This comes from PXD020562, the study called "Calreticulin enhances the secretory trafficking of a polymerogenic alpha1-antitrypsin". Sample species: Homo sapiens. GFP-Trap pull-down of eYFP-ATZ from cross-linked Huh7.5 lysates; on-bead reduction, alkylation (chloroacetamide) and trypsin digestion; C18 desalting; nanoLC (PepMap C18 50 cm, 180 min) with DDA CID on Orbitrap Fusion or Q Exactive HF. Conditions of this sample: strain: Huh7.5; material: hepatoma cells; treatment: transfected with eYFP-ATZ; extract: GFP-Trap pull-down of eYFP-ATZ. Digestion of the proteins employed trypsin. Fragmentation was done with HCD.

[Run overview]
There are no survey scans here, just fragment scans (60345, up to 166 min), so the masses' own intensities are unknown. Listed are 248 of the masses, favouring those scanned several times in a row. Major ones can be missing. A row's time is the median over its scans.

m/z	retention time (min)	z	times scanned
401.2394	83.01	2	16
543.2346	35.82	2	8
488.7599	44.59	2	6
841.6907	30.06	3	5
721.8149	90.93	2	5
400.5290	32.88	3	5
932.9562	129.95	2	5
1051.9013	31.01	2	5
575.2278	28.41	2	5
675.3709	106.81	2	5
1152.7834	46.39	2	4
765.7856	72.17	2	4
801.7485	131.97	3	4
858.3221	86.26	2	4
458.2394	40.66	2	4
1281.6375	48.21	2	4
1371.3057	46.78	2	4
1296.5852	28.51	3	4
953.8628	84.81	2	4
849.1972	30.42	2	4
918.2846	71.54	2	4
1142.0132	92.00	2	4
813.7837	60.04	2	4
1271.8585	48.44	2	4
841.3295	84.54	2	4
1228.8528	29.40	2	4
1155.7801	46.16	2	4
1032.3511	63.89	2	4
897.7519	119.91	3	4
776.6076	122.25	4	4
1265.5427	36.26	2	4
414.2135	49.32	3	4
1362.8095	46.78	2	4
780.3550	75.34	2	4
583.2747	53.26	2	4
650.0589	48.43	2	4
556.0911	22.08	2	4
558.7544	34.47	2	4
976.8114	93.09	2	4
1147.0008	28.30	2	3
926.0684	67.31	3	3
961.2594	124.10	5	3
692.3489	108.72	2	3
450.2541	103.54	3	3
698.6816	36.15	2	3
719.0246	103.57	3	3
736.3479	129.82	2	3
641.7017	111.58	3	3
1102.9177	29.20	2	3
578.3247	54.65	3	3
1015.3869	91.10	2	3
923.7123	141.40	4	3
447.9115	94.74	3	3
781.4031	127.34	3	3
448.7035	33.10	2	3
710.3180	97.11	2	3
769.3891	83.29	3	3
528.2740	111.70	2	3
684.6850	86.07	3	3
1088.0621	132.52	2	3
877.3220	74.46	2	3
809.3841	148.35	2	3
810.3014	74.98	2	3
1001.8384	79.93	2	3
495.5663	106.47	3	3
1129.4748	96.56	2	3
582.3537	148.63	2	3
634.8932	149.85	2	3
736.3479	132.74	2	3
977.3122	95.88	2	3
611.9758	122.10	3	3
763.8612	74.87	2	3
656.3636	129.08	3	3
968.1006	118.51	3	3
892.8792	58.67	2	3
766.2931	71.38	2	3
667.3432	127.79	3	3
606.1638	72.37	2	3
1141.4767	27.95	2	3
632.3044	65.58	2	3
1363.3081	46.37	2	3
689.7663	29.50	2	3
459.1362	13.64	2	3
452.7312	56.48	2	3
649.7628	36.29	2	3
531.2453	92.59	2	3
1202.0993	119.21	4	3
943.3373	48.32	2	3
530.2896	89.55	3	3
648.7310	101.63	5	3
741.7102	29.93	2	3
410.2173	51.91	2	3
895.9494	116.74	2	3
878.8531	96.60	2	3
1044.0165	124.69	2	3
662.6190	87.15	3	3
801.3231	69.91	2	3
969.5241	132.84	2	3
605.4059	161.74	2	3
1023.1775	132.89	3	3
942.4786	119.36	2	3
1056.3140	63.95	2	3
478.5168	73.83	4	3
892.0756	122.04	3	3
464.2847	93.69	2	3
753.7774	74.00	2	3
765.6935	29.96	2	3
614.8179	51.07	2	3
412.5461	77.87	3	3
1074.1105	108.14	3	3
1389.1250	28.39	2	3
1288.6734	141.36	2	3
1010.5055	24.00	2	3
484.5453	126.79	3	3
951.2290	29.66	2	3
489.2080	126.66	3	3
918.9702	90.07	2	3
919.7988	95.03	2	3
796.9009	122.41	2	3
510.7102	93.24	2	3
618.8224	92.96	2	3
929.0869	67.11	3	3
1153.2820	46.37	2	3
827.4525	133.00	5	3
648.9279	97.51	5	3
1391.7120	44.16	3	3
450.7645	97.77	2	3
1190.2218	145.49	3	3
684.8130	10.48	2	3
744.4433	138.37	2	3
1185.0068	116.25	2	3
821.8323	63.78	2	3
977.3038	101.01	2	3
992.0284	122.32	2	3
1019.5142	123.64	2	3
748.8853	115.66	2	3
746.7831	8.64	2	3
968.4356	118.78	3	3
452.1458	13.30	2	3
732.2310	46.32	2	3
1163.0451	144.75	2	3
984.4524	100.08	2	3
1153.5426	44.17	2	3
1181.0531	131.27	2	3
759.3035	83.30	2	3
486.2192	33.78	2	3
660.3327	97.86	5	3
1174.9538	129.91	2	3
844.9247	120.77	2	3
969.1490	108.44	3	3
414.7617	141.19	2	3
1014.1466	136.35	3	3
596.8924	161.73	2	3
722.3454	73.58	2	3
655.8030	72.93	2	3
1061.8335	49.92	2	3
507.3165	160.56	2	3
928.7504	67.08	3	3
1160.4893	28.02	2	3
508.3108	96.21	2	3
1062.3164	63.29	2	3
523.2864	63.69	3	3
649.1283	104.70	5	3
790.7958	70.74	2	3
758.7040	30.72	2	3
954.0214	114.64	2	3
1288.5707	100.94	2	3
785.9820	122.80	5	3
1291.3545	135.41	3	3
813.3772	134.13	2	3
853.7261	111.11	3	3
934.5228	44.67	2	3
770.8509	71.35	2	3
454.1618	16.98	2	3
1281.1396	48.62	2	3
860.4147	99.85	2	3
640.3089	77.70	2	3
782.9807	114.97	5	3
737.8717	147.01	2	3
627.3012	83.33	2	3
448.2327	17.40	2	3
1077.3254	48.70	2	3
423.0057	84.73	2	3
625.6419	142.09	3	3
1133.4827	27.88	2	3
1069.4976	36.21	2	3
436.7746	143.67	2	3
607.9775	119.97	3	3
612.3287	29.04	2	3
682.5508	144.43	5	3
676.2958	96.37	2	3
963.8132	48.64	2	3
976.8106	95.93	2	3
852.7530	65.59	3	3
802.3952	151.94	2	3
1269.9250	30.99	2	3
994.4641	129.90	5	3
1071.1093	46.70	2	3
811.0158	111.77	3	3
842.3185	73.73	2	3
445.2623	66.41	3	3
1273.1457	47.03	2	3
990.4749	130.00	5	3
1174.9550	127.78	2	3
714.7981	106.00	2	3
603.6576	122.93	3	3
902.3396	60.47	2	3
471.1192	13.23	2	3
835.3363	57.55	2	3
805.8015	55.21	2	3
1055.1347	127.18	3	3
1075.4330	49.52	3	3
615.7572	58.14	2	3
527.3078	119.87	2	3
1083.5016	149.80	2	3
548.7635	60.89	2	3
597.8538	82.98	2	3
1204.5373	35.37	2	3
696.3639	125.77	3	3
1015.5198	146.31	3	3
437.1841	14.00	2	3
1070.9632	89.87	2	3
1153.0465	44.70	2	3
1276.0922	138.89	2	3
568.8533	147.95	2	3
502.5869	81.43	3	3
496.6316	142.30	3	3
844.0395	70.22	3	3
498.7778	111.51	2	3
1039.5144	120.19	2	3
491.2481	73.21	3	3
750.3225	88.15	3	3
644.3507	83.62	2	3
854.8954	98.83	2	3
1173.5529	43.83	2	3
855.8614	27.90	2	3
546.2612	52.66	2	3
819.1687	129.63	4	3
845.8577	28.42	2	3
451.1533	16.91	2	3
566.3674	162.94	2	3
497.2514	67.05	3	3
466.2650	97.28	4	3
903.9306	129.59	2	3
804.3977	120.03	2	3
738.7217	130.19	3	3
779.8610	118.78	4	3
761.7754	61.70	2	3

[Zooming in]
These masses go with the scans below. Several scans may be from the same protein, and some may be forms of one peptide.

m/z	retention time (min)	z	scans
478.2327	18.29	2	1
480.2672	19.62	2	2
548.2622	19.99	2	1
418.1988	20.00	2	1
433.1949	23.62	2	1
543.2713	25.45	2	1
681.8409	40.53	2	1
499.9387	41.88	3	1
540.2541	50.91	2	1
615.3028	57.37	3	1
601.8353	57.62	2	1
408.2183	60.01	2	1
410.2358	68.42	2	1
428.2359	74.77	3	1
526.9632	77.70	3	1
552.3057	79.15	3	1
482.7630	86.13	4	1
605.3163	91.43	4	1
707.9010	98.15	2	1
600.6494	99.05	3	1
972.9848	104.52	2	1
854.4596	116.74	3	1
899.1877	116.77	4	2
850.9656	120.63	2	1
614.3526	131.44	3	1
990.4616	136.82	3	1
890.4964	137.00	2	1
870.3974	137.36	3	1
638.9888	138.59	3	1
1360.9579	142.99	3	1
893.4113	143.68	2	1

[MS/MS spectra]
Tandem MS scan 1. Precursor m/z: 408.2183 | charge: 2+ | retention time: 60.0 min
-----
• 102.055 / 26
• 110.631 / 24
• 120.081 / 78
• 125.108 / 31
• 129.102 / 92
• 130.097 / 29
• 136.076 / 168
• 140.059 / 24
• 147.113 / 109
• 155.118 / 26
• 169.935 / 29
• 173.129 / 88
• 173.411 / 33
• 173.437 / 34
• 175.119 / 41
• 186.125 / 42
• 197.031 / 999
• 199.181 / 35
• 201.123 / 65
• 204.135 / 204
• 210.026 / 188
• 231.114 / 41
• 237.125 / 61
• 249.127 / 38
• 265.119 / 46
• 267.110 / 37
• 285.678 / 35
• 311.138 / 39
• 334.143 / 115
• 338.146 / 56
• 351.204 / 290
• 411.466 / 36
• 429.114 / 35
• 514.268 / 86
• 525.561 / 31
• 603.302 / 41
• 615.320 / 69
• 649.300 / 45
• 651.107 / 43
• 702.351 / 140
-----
Putative IDs: {"LSTYFGK": "almost certain"}
From: Inter-alpha-trypsin inhibitor heavy chain H2 (ITIH2, P19823) (or a close relative)
Ions assigned:
351.204,y3
204.135,y2
136.076,immonium Y
702.351,y6
147.113,y1
129.102,y1-H2O
173.129,a2
514.268,y4
120.081,immonium F
615.320,y5
201.123,b2
186.125,y2-H2O
249.127,y4-NH3(2+)

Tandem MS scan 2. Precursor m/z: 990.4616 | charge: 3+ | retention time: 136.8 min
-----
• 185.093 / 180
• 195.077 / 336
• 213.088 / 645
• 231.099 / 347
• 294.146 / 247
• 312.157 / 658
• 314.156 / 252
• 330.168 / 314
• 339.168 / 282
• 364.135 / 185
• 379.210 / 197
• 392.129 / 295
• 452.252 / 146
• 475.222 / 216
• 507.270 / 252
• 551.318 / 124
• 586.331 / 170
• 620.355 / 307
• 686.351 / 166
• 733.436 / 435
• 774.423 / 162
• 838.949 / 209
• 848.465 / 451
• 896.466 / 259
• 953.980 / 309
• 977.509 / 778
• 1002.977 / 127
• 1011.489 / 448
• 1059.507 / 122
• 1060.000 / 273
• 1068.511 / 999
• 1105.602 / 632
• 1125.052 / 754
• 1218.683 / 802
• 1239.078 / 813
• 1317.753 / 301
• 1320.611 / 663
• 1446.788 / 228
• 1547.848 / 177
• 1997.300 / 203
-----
Putative IDs: unassigned

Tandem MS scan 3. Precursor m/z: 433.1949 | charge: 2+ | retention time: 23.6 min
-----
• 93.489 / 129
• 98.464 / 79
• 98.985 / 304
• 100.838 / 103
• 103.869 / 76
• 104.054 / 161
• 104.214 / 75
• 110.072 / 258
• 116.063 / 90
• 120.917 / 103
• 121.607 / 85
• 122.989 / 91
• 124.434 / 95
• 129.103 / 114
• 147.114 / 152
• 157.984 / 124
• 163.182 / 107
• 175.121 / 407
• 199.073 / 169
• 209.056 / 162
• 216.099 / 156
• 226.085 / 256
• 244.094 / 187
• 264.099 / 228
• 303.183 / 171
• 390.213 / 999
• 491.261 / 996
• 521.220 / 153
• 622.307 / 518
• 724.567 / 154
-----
Putative IDs: {"ENMTSQR": "almost certain"}
From: Golgi SNAP receptor complex member 1 (GOSR1, O95249)
Ions assigned:
390.213,y3
491.261,y4
622.307,y5
175.121,y1
226.085,b2-H2O
244.094,b2
303.183,y2
104.054,immonium M
216.099,a2

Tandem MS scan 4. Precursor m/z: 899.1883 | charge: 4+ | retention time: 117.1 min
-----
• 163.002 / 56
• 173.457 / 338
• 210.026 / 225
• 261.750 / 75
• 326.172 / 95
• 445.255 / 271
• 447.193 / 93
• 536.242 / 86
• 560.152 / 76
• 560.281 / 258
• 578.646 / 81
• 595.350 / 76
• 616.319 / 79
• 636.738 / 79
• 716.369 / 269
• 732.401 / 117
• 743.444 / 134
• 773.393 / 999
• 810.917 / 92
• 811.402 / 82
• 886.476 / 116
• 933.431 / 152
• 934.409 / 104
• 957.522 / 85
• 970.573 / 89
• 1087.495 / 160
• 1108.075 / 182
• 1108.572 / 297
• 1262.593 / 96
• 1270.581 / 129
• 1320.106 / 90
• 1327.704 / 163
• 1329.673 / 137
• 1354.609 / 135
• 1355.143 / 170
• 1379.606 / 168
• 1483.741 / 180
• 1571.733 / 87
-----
Putative IDs: unknown

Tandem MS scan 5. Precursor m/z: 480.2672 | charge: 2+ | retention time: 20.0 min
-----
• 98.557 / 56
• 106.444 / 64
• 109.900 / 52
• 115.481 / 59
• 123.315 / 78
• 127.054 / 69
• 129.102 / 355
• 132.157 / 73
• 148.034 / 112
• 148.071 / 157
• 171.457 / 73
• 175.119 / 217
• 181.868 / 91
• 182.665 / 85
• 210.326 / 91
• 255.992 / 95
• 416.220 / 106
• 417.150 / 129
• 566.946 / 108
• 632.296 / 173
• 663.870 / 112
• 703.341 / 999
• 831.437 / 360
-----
Putative IDs: {"KKANEVDR": "almost certain"}
From: Ribose-phosphate pyrophosphokinase 1 (PRPS1, P60891) (or a close relative)
Ions assigned:
703.341,y6
831.437,y7
175.119,y1
632.296,y5
416.220,y7(2+)

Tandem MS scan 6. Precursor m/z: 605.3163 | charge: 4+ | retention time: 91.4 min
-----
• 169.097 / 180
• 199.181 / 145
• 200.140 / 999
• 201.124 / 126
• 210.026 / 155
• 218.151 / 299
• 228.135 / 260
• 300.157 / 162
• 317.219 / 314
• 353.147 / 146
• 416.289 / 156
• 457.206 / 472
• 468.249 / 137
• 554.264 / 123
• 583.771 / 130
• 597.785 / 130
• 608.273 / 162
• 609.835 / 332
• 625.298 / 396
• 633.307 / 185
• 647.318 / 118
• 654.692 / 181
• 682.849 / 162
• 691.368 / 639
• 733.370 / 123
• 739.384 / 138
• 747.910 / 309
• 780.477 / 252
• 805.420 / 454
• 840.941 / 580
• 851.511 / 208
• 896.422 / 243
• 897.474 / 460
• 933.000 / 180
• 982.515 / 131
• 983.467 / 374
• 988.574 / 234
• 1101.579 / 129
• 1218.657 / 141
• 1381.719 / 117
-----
Putative IDs: {"NIDNPALADIYTEHAHQVVVAK": "almost certain"}
From: WD repeat-containing protein 1 (WDR1, O75083)
Ions assigned:
200.140,a2
691.368,y12(2+)
840.941,y15(2+)
457.206,b4
897.474,y16(2+)
805.420,y14(2+)
625.298,b6
609.835,y11(2+)
317.219,y3
747.910,y13(2+)
218.151,y2
228.135,b2
780.477,y7
988.574,y9
851.511,y8
654.692,y18(3+)
169.097,int. PA
933.000,y17(2+)
608.273,b6-NH3
682.849,y12-NH3(2+)
300.157,int. LAD
416.289,y4
1218.657,y11
468.249,int. PALAD
201.124,y2-NH3
554.264,b5
1381.719,y12

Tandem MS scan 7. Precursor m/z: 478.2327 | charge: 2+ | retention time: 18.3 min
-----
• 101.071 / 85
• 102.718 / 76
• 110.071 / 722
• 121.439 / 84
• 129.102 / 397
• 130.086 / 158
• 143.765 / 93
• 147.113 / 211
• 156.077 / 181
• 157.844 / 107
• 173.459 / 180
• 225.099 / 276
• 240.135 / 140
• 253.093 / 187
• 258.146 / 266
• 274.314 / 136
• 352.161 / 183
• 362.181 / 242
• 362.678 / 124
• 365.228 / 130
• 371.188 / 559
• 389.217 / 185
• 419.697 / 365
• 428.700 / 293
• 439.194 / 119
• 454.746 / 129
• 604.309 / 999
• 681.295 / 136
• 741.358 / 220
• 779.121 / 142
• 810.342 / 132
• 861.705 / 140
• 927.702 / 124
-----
Putative IDs: {"VDHSQNQK": "almost certain"}
From: N-alpha-acetyltransferase 50 (NAA50, Q9GZZ1)
Ions assigned:
604.309,y5
110.071,immonium H
371.188,y6(2+)
129.102,y1-H2O
419.697,y7-H2O(2+)
428.700,y7(2+)
225.099,int. HS
258.146,y2-NH3
362.181,y6-H2O(2+)
741.358,y6
147.113,y1
253.093,int. DH
389.217,y3
352.161,b3
130.086,y1-NH3
681.295,b6
362.678,y6-NH3(2+)
439.194,b4
101.071,immonium Q

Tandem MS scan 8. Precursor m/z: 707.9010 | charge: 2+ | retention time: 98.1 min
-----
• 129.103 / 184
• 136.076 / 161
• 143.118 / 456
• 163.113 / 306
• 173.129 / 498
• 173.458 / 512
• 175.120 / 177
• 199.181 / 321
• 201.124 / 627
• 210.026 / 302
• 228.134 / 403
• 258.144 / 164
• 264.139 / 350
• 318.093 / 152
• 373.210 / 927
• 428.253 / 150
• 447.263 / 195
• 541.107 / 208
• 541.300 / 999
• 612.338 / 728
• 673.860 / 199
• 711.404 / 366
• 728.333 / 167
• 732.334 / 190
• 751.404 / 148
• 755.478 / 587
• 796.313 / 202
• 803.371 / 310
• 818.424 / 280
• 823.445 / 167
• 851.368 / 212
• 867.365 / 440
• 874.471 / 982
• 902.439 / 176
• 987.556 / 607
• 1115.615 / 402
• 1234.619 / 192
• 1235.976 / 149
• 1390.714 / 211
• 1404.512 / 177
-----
Putative IDs: {"SIVQLYVAPAPEK": "almost certain"}
From: Proton-coupled folate transporter (SLC46A1, Q96NT5)
Ions assigned:
541.300,y5
874.471,y8
373.210,y3
612.338,y6
201.124,b2
987.556,y9
173.129,a2
228.134,int. VQ
1115.615,y10
711.404,y7
447.263,int. LYVA
129.103,y1-H2O
258.144,y2-H2O
136.076,immonium Y
428.253,b4

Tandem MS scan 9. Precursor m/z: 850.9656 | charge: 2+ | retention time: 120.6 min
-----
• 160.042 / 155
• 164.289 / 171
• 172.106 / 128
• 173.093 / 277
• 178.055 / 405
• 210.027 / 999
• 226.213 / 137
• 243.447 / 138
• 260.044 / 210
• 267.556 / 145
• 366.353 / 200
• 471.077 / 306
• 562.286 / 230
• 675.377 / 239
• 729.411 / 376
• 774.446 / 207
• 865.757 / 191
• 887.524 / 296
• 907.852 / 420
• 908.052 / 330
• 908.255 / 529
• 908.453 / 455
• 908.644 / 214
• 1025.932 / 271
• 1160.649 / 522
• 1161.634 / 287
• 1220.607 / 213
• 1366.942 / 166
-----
Putative IDs: {"TAAPTVC(cam)LLVLSQAEK": "highly likely"}
From: Fanconi anemia group I protein (FANCI, Q9NVI1)
Ions assigned:
1160.649,y10
729.411,y13(2+)
887.524,y8
173.093,b2
675.377,y6
562.286,y5
774.446,y7

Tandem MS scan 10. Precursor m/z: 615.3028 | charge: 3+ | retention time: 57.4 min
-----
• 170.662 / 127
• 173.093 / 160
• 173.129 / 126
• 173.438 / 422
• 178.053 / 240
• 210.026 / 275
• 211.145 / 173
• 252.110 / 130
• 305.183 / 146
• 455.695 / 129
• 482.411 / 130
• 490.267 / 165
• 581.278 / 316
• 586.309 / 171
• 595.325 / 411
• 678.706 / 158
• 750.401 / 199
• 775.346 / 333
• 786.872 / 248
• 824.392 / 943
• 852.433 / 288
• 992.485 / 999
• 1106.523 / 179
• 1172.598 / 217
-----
Putative IDs: {"ATVTVEHNPAGGDYASVR": "highly likely"}
From: Protein FAM151A (FAM151A, Q8WW52)
Ions assigned:
992.485,y10
824.392,y8
595.325,y5
852.433,b8
786.872,y15(2+)
1106.523,y11
173.093,b2
252.110,int. HN

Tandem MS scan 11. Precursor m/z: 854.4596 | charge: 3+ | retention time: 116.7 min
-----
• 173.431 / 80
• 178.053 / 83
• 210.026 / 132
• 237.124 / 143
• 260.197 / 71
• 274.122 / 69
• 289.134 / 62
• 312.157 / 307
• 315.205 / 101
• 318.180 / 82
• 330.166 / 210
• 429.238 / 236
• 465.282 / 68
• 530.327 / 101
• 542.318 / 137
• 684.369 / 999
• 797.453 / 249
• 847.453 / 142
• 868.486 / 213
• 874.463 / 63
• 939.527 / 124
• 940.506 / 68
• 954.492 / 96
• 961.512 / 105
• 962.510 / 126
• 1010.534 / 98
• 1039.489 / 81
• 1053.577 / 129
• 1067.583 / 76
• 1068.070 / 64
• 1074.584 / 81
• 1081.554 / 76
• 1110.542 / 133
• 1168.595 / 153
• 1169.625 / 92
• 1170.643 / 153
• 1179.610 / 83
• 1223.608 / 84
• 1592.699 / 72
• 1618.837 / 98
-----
Putative IDs: {"DTIVLLC(cam)KPEPELNAAIPSANPAK": "highly likely"}
From: Programmed cell death 6-interacting protein (PDCD6IP, Q8WUM4)
Ions assigned:
684.369,y7
312.157,b3-H2O
797.453,y8
429.238,b4
868.486,y9
330.166,b3
847.453,b15(2+)
542.318,b5
1053.577,y11
939.527,y10
315.205,y3
1010.534,y19(2+)
1618.837,y16
1169.625,b10
274.122,int. LC(cam)
874.463,b16-NH3(2+)
289.134,int. C(cam)K

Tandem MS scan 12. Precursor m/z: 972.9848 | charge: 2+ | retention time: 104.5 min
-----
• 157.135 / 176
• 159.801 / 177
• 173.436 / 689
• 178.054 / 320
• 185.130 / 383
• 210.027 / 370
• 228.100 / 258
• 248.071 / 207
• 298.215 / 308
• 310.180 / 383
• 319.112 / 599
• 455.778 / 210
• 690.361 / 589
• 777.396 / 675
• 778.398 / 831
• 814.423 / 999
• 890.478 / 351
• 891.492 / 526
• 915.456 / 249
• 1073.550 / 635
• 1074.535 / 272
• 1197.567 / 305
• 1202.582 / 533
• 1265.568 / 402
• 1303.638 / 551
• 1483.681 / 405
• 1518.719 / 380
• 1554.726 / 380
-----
Putative IDs: {"AIIESQTETGTPYMLYK": "almost certain"}
From: Ribonucleoside-diphosphate reductase large subunit (RRM1, P23921)
Ions assigned:
814.423,y6
1073.550,y9
1303.638,y11
1202.582,y10
185.130,b2
310.180,y2
1518.719,y13
298.215,b3
915.456,y7
157.135,a2

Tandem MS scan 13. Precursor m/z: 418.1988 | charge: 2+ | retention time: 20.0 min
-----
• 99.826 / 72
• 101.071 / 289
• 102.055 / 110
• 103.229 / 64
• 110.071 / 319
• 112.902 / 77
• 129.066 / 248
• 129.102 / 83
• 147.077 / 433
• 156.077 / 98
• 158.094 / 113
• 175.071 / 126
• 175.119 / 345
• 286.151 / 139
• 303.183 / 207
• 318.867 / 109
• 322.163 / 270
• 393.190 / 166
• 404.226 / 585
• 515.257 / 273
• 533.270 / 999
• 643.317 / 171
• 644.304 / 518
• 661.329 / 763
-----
Putative IDs: {"SSQETQR": "almost certain"}
From: Perilipin-2 (PLIN2, Q99541)
Ions assigned:
533.270,y4
661.329,y5
404.226,y3
644.304,y5-NH3
147.077,a2
175.119,y1
101.071,immonium Q
515.257,y4-H2O
322.163,y5-H2O(2+)
303.183,y2
643.317,y5-H2O
286.151,y2-NH3
175.071,b2
158.094,y1-NH3
102.055,immonium E

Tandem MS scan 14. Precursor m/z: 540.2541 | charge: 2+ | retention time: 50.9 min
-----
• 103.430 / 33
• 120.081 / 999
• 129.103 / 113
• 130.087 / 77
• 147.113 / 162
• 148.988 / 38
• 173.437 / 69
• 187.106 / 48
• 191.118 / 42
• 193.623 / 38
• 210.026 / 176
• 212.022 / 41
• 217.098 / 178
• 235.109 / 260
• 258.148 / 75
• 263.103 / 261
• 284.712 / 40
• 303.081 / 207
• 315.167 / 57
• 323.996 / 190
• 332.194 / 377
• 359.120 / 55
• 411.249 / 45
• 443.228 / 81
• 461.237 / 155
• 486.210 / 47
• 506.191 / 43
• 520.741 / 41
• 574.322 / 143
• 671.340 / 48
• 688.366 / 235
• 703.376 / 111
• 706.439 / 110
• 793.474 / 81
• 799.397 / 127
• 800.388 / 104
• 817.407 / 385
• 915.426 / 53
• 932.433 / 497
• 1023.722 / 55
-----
Putative IDs: {"FDENGQEIK": "almost certain"}
From: Doublecortin domain-containing protein 1 (DCDC1, M0R2J8)
Ions assigned:
120.081,immonium F
932.433,y8
817.407,y7
263.103,b2
235.109,a2
688.366,y6
147.113,y1
574.322,y5
799.397,y7-H2O
129.103,y1-H2O
800.388,y7-NH3
130.087,y1-NH3
359.120,int. DEN
671.340,y6-NH3
506.191,b4

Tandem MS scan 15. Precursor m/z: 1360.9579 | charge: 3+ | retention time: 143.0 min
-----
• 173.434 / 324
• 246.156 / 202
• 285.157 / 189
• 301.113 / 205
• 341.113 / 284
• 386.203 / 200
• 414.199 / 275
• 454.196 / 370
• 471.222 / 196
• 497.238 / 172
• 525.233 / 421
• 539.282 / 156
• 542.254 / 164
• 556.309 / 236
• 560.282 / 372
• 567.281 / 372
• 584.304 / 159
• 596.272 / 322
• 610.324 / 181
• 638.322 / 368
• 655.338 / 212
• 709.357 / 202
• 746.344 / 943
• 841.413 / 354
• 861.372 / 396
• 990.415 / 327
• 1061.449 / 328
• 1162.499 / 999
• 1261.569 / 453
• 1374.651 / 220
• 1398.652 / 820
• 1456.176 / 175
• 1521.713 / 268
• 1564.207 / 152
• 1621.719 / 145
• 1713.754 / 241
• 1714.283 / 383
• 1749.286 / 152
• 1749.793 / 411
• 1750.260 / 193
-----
Putative IDs: {"IGNEGLAADLTDDPDTEEALKEFDFLVTAEDGEGAGEAR": "almost certain"}
From: Striatin-3 (STRN3, Q13033)
Ions assigned:
1162.499,y12
746.344,y8
1398.652,y26(2+)
1261.569,y13
1749.793,y33(2+) isotope
861.372,y9
560.282,y6
567.281,b6-NH3
454.196,b5-NH3
638.322,b7-NH3
841.413,b9
1061.449,y11
990.415,y10
414.199,b4
1521.713,y15
1713.754,y32(2+)
556.309,a6
1374.651,y14
655.338,b7
301.113,int. GNE
709.357,b8-NH3
246.156,y2
386.203,a4
471.222,b5
285.157,b3
1456.176,y27(2+)
584.304,b6
1564.207,y29(2+)
1749.286,y33(2+)

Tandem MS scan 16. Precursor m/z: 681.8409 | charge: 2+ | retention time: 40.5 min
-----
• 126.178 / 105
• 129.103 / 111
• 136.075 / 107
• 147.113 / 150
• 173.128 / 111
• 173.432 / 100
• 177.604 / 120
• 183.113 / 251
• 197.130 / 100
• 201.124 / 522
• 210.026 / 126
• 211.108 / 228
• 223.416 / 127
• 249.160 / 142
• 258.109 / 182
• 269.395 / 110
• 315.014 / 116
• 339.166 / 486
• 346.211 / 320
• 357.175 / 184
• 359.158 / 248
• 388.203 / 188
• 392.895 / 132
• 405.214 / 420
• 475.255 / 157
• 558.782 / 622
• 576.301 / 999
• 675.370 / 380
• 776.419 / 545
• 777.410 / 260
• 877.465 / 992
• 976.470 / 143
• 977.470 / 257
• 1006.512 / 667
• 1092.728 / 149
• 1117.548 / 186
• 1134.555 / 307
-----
Putative IDs: {"EVQETTVTEGAAK": "almost certain"}
From: tRNA (guanine(26)-N(2))-dimethyltransferase (TRMT1, Q9NXH9)
Ions assigned:
576.301,y6
877.465,y9
1006.512,y10
558.782,y11-H2O(2+)
776.419,y8
201.124,a2
339.166,b3-H2O
675.370,y7
346.211,y4
1134.555,y11
359.158,int. QET
211.108,b2-H2O
1117.548,y11-NH3
357.175,b3
258.109,int. QE
475.255,y5
147.113,y1
129.103,y1-H2O

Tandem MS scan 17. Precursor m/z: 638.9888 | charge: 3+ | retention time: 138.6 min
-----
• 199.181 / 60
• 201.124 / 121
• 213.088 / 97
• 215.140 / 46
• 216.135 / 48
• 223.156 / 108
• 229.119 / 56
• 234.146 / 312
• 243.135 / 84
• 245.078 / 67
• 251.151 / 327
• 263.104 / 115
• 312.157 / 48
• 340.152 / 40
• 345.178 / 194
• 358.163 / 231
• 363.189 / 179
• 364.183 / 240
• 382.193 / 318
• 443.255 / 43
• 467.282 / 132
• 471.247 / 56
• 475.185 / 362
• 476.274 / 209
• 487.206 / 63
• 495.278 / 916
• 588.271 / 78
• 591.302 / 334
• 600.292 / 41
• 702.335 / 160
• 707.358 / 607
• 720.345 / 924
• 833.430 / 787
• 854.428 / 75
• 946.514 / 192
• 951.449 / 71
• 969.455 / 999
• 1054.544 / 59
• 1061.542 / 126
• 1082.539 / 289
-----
Putative IDs: {"HLMLPDFDLLEDIESK": "almost certain"}
From: X-ray repair cross-complementing protein 5 (XRCC5, P13010)
Ions assigned:
969.455,b8
720.345,y6
495.278,b4
833.430,y7
707.358,b6
475.185,int. PDFD
591.302,y5
251.151,b2
382.193,b3
234.146,y2
1082.539,b9
364.183,b3-H2O
358.163,int. LED
476.274,y4
345.178,y3-H2O
946.514,y8
363.189,y3
702.335,y6-H2O
467.282,a4
1061.542,y9
201.124,int. DL-CO
263.104,int. DF
223.156,a2
213.088,int. PD
243.135,int. LE
588.271,int. PDFDL
854.428,b7
951.449,b8-H2O
245.078,int. ED
487.206,int. EDIE
1054.544,a9
471.247,int. DLLE
229.119,int. DL
216.135,y2-H2O
215.140,int. LE-CO
340.152,int. LED-H2O

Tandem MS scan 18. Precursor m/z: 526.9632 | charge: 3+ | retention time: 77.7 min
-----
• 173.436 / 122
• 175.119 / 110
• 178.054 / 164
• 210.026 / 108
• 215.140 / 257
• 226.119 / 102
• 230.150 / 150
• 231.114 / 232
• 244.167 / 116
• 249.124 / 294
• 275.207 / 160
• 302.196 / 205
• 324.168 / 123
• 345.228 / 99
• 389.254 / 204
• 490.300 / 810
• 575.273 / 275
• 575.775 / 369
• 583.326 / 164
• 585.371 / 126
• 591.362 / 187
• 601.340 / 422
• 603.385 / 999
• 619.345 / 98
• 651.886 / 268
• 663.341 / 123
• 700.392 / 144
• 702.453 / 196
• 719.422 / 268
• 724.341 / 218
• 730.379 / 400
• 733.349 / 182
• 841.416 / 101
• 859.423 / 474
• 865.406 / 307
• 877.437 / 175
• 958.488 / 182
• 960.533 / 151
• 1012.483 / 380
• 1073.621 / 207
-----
Putative IDs: {"EFTKLEEVLTNKK": "almost certain"}
From: Glutathione S-transferase omega-1 (GSTO1, P78417)
Ions assigned:
603.385,y5
490.300,y4
859.423,b7-H2O
601.340,b5-H2O
730.379,b6-H2O
249.124,a2
651.886,y11(2+)
215.140,int. LT
1073.621,y9
302.196,y5(2+)
389.254,y3
702.453,y6
958.488,b8-H2O
877.437,b7
275.207,y2
960.533,y8
230.150,int. TK
585.371,y5-H2O
619.345,b5

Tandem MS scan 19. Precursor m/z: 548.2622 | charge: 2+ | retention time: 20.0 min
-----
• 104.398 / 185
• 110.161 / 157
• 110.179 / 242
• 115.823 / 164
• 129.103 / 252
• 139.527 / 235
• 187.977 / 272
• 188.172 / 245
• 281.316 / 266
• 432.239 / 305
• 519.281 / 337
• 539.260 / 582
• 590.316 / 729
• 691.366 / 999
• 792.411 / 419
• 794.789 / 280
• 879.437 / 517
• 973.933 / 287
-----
Putative IDs: {"ESSTTADKEK": "almost certain"}
From: Protein MON2 homolog (MON2, Q7Z3U7)
Ions assigned:
691.366,y6
590.316,y5
539.260,parent-H2O(2+)
879.437,y8
792.411,y7
519.281,y4
129.103,y1-H2O

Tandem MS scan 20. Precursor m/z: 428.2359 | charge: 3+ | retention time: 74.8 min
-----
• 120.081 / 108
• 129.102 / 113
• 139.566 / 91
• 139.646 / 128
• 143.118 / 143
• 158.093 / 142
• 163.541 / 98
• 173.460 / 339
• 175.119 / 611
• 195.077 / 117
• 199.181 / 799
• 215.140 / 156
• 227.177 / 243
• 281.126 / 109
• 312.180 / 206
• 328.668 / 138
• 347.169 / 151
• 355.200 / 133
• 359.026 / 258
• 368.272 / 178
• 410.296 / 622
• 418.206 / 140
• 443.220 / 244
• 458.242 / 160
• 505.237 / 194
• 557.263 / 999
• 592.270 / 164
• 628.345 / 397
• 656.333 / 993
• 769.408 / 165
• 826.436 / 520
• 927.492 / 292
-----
Putative IDs: {"LLETGLVNMHR": "almost certain"}
From: Protein MON2 homolog (MON2, Q7Z3U7)
Ions assigned:
557.263,y4
656.333,y5
199.181,a2
175.119,y1
826.436,y7
927.492,y8
443.220,y3
227.177,b2
312.180,y2
769.408,y6
458.242,int. LVNM
158.093,y1-NH3
328.668,y5(2+)

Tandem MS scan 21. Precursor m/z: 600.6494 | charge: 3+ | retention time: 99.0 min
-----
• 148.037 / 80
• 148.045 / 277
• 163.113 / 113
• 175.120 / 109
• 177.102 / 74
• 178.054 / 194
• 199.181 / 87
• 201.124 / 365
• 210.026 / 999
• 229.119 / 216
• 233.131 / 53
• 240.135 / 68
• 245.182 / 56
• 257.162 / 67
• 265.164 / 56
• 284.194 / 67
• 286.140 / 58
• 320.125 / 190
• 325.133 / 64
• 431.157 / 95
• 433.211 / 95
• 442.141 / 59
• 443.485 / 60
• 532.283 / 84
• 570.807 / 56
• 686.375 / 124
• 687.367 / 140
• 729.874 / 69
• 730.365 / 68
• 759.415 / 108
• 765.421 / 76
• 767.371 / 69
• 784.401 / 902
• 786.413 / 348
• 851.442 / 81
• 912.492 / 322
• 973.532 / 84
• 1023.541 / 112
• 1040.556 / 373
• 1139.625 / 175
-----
Putative IDs: {"VEGFDLVQKPSYYVR": "almost certain"}
From: Perilipin-2 (PLIN2, Q99541)
Ions assigned:
784.401,y6
1040.556,y8
201.124,a2
786.413,y13(2+)
912.492,y7
229.119,b2
320.125,int. GFD
1139.625,y9
175.120,y1
433.211,b4
767.371,y6-NH3
257.162,y2-NH3
286.140,b3

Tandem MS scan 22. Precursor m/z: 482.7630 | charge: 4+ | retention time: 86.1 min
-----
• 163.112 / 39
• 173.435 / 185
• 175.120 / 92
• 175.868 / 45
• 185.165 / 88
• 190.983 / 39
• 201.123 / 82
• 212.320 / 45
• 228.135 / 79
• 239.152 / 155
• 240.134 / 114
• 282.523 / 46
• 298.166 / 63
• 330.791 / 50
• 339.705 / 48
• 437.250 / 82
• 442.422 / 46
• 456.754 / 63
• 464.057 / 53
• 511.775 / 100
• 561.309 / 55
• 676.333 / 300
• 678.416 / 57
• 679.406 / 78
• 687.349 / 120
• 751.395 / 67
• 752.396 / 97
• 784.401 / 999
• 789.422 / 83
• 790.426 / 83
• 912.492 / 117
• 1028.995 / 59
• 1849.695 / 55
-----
Against scan 21, this peptide measures about 128.10 Da heavier. Shared peaks include that scan's y1, y6 and y7. Moved by the same mass: that scan's b4 to 561.309 (b5 here).
Putative IDs: {"KVEGFDLVQKPSYYVR": "almost certain"}
From: Perilipin-2 (PLIN2, Q99541)
Ions assigned:
784.401,y6
676.333,b6
687.349,y5
912.492,y7
511.775,y8-H2O(2+)
175.120,y1
790.426,b7 isotope
789.422,b7
437.250,y3
228.135,int. VQ
456.754,y7(2+)
561.309,b5

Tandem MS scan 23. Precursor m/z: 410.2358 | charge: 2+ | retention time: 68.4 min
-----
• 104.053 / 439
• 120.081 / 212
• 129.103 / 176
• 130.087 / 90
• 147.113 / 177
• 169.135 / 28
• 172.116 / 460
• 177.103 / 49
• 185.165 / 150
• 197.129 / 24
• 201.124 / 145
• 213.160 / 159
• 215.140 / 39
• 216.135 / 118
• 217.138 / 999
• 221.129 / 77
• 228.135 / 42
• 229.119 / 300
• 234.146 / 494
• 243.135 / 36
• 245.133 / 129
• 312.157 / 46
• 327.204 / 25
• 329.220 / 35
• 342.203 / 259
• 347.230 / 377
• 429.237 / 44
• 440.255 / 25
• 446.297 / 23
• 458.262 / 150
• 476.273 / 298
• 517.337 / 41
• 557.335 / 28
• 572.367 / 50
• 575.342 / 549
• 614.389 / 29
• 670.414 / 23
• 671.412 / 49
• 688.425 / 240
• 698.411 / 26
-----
Putative IDs: {"MLVELSK": "almost certain"}
From: T-complex protein 1 subunit delta (CCT4, P50991)
Ions assigned:
217.138,a2
575.342,y5
234.146,y2
104.053,immonium M
347.230,y3
229.119,int. VE
476.273,y4
342.203,int. LVE
688.425,y6
147.113,y1
129.103,y1-H2O
213.160,int. LV
458.262,y4-H2O
185.165,int. LV-CO
201.124,int. LS
245.133,b2
216.135,y2-H2O
130.087,y1-NH3
429.237,int. VELS
215.140,int. EL-CO
243.135,int. EL
329.220,y3-H2O
557.335,y5-H2O
670.414,y6-H2O

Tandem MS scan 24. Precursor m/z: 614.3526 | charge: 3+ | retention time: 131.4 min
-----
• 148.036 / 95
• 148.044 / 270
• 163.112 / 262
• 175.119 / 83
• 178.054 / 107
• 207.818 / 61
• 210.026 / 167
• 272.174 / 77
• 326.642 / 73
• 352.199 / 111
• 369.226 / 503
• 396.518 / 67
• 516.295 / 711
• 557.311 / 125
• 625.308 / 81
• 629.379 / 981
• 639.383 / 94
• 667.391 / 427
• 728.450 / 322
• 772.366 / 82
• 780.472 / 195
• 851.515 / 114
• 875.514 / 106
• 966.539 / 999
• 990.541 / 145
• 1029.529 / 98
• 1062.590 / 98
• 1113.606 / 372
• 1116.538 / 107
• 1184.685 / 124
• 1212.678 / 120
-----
Putative IDs: {"SVRPGVAIADFVIFPPR": "almost certain"}
From: Homogentisate 1,2-dioxygenase (HGD, Q93099)
Ions assigned:
966.539,b10
629.379,y5
516.295,y4
369.226,y3
667.391,b7
1113.606,b11
728.450,y6
780.472,b8
990.541,y8
557.311,b11(2+)
1184.685,a12
1212.678,b12
851.515,b9
352.199,y3-NH3
875.514,y7
175.119,y1
272.174,y2

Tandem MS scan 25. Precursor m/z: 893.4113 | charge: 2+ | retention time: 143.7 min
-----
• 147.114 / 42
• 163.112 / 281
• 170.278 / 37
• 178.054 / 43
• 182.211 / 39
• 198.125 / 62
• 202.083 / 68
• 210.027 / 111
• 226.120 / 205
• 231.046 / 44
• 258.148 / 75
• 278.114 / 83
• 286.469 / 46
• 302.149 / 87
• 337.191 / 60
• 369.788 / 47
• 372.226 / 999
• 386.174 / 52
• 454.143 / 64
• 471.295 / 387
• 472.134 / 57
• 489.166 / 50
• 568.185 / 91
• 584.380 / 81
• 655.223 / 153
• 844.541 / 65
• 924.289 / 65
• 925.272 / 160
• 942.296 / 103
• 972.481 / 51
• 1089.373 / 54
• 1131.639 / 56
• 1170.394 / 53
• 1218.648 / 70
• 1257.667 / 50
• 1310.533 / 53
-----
Putative IDs: {"C(pyrocam)FYNSDGDFLIVPQK": "more likely than not"}
From: Homogentisate 1,2-dioxygenase (HGD, Q93099), if the peptide is right
Ions assigned:
372.226,y3
471.295,y4
226.120,int. PQ
925.272,b8-NH3
655.223,b5
942.296,b8
568.185,b4
278.114,int. YN
584.380,y5
258.148,y2-NH3
1218.648,y11
202.083,int. NS
844.541,y7
924.289,b8-H2O
454.143,b3
198.125,int. PQ-CO
1089.373,b9
147.114,y1

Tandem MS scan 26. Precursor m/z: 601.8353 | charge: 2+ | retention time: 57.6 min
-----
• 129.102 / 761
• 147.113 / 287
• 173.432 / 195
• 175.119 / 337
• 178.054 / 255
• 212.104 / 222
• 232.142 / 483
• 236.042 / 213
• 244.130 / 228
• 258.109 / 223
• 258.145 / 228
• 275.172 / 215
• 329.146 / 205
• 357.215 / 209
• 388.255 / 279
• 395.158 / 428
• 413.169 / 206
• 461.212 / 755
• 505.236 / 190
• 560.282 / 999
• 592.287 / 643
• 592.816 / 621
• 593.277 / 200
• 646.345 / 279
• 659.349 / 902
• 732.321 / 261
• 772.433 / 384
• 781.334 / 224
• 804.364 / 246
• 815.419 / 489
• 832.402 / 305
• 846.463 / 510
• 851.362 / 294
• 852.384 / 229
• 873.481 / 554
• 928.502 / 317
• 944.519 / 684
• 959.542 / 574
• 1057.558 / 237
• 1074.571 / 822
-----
Putative IDs: {"KDLSLEEIQK": "almost certain"}
From: Stathmin (STMN1, P16949) (or a close relative)
Ions assigned:
1074.571,y9
129.102,y1-H2O
959.542,y8
846.463,y7
815.419,b7
928.502,b8
147.113,y1
388.255,y3
646.345,y5
244.130,b2
258.145,y2-NH3
275.172,y2
357.215,b3
Likely interfering peptide: QEATLVVGGDGR, charge 2, m/z 601.31; its peaks: y1 175.119, y2 232.142, b2 258.109, b3 329.146, y5 461.212, y6 560.282, y7 659.349, y8 772.433, y9 873.481, y10 944.519

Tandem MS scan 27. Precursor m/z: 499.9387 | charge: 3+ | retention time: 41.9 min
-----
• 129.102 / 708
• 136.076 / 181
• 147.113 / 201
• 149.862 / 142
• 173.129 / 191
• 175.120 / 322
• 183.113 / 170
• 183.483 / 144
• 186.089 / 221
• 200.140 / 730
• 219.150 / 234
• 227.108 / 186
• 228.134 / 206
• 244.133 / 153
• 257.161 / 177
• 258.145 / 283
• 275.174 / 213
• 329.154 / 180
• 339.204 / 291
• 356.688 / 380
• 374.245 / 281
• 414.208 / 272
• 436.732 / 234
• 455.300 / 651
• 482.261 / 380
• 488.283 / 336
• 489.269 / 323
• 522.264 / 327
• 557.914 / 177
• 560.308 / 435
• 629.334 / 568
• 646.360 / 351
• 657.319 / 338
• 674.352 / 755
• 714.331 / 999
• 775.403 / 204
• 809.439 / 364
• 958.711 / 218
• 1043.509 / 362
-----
Putative IDs: {"NLKVPSGQNADVQK": "almost certain"}
From: N-alpha-acetyltransferase 50 (NAA50, Q9GZZ1)
Ions assigned:
674.352,y6
200.140,a2
129.102,y1-H2O
455.300,b4
560.308,y5
1043.509,y10
657.319,y6-NH3
522.264,y10(2+)
489.269,y4
339.204,b3-NH3
258.145,y2-NH3
374.245,y3
219.150,b4-H2O(2+)
186.089,int. GQ
275.174,y2
228.134,b2
147.113,y1
257.161,y2-H2O

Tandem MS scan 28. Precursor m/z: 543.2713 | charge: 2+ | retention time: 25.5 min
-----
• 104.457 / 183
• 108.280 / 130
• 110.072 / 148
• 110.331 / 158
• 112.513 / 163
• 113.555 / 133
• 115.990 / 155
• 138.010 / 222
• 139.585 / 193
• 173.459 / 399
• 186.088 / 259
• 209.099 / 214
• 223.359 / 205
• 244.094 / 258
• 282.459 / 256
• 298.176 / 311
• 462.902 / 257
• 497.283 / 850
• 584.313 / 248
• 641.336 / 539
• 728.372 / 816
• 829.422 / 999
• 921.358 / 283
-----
Putative IDs: {"GAGATSGSPPAGR": "almost certain"}
From: Methylated-DNA--protein-cysteine methyltransferase (MGMT, P16455)
Ions assigned:
829.422,y9
497.283,y5
728.372,y8
641.336,y7
186.088,b3
584.313,y6

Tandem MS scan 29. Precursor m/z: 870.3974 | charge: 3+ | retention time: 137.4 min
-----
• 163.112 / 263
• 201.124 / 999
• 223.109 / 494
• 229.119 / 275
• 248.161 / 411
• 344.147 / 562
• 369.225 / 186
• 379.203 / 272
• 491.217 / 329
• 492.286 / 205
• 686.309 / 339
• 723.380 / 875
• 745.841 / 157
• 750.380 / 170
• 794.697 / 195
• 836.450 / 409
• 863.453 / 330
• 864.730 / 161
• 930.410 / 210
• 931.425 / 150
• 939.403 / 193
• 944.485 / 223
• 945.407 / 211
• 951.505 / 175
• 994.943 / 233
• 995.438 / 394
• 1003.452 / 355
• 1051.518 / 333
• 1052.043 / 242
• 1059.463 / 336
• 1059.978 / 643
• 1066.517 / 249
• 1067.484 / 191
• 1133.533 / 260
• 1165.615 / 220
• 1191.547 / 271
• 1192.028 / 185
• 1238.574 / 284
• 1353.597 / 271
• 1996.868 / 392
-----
Putative IDs: unidentified

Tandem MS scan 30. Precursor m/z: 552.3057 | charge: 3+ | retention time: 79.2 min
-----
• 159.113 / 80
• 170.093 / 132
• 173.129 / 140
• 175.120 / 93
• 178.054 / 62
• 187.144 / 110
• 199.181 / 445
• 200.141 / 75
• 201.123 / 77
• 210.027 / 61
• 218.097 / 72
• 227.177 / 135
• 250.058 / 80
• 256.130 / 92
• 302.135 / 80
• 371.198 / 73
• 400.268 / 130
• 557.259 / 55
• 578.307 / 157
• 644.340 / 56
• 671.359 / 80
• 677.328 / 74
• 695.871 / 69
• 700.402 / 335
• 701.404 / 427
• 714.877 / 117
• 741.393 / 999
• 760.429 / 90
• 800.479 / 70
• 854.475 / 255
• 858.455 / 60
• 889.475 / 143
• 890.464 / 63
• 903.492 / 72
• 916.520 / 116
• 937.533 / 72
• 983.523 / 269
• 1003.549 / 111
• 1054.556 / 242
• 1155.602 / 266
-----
Putative IDs: {"LLSSVTAELPEDKPR": "almost certain"}
From: Queuine tRNA-ribosyltransferase accessory subunit 2 (QTRT2, Q9H974)
Ions assigned:
741.393,y6
199.181,a2
983.523,y8
1155.602,y10
854.475,y7
1054.556,y9
578.307,y10(2+)
173.129,int. LS-CO
227.177,b2
400.268,y3
714.877,y13(2+)
175.120,y1
671.359,y12(2+)
302.135,int. TAE
201.123,int. LS
371.198,y6(2+)
644.340,y5

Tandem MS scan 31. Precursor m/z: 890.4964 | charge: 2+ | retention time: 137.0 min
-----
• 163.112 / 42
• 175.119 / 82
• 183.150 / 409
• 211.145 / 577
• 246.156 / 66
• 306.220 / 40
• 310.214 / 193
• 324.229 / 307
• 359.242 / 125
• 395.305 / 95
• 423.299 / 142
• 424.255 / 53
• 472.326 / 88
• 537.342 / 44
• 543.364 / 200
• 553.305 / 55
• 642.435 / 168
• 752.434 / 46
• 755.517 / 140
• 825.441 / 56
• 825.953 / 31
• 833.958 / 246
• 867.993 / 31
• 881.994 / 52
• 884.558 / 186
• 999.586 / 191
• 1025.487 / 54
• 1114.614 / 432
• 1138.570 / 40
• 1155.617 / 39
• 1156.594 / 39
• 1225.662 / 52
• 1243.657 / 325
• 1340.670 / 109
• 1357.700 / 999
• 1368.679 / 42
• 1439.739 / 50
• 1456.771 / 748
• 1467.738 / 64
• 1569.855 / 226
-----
Putative IDs: {"LPIVNEDDELVAIIAR": "almost certain"}
From: Inosine-5'-monophosphate dehydrogenase 2 (IMPDH2, P12268)
Ions assigned:
1357.700,y12
1456.771,y13
211.145,b2
1114.614,y10
183.150,a2
1243.657,y11
324.229,b3
833.958,y15(2+)
1569.855,y14
543.364,y5
310.214,int. PIV
999.586,y9
884.558,y8
642.435,y6
423.299,b4
755.517,y7
359.242,y3
1340.670,y12-NH3
395.305,a4
472.326,y4
175.119,y1
246.156,y2
825.441,y15-NH3(2+)
553.305,int. PIVNE
1025.487,b9
424.255,int. PIVN
881.994,parent-NH3(2+)
1439.739,y13-NH3
537.342,b5
306.220,b3-H2O
1138.570,b10

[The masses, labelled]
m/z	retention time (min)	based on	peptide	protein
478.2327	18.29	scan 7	VDHSQNQK	NAA50
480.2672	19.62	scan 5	KKANEVDR	PRPS1 (or a close relative)
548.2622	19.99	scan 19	ESSTTADKEK	MON2
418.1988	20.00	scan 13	SSQETQR	PLIN2
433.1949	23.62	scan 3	ENMTSQR	GOSR1
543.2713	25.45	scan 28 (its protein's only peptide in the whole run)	GAGATSGSPPAGR	MGMT (rests on one peptide)
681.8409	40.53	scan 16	EVQETTVTEGAAK	TRMT1
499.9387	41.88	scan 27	NLKVPSGQNADVQK	NAA50
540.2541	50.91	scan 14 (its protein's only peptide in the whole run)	FDENGQEIK	DCDC1 (rests on one peptide)
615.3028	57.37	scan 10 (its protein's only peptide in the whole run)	ATVTVEHNPAGGDYASVR	FAM151A (rests on one peptide)
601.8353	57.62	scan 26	KDLSLEEIQK	STMN1 (or a close relative)
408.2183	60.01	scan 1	LSTYFGK	ITIH2 (or a close relative)
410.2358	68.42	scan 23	MLVELSK	CCT4
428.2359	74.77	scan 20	LLETGLVNMHR	MON2
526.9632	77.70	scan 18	EFTKLEEVLTNKK	GSTO1
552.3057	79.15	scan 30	LLSSVTAELPEDKPR	QTRT2
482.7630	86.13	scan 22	KVEGFDLVQKPSYYVR	PLIN2
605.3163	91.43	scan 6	NIDNPALADIYTEHAHQVVVAK	WDR1
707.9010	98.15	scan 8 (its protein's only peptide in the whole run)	SIVQLYVAPAPEK	SLC46A1 (rests on one peptide)
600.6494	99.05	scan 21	VEGFDLVQKPSYYVR	PLIN2
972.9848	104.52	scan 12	AIIESQTETGTPYMLYK	RRM1
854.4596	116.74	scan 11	DTIVLLC(cam)KPEPELNAAIPSANPAK	PDCD6IP
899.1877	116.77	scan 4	not assigned	-
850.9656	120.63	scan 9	TAAPTVC(cam)LLVLSQAEK	FANCI
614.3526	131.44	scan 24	SVRPGVAIADFVIFPPR	HGD
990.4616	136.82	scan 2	not assigned	-
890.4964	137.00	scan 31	LPIVNEDDELVAIIAR	IMPDH2
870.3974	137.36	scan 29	not assigned	-
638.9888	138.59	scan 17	HLMLPDFDLLEDIESK	XRCC5
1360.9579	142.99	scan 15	IGNEGLAADLTDDPDTEEALKEFDFLVTAEDGEGAGEAR	STRN3
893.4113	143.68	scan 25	C(pyrocam)FYNSDGDFLIVPQK (uncertain)	HGD, if the peptide is right

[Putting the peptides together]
- Scans 7 and 27: 2 peptides of N-alpha-acetyltransferase 50 (NAA50, Q9GZZ1). These scans cover residues 63-70 and 153-166 of its 169 residues.
- Scans 13, 21 and 22: 3 peptides of Perilipin-2 (PLIN2, Q99541). These scans cover residues 204-219 and 425-431 of its 437 residues.
- Scans 19 and 20: 2 peptides of Protein MON2 homolog (MON2, Q7Z3U7). These scans cover residues 798-808 and 1081-1090 of its 1717 residues.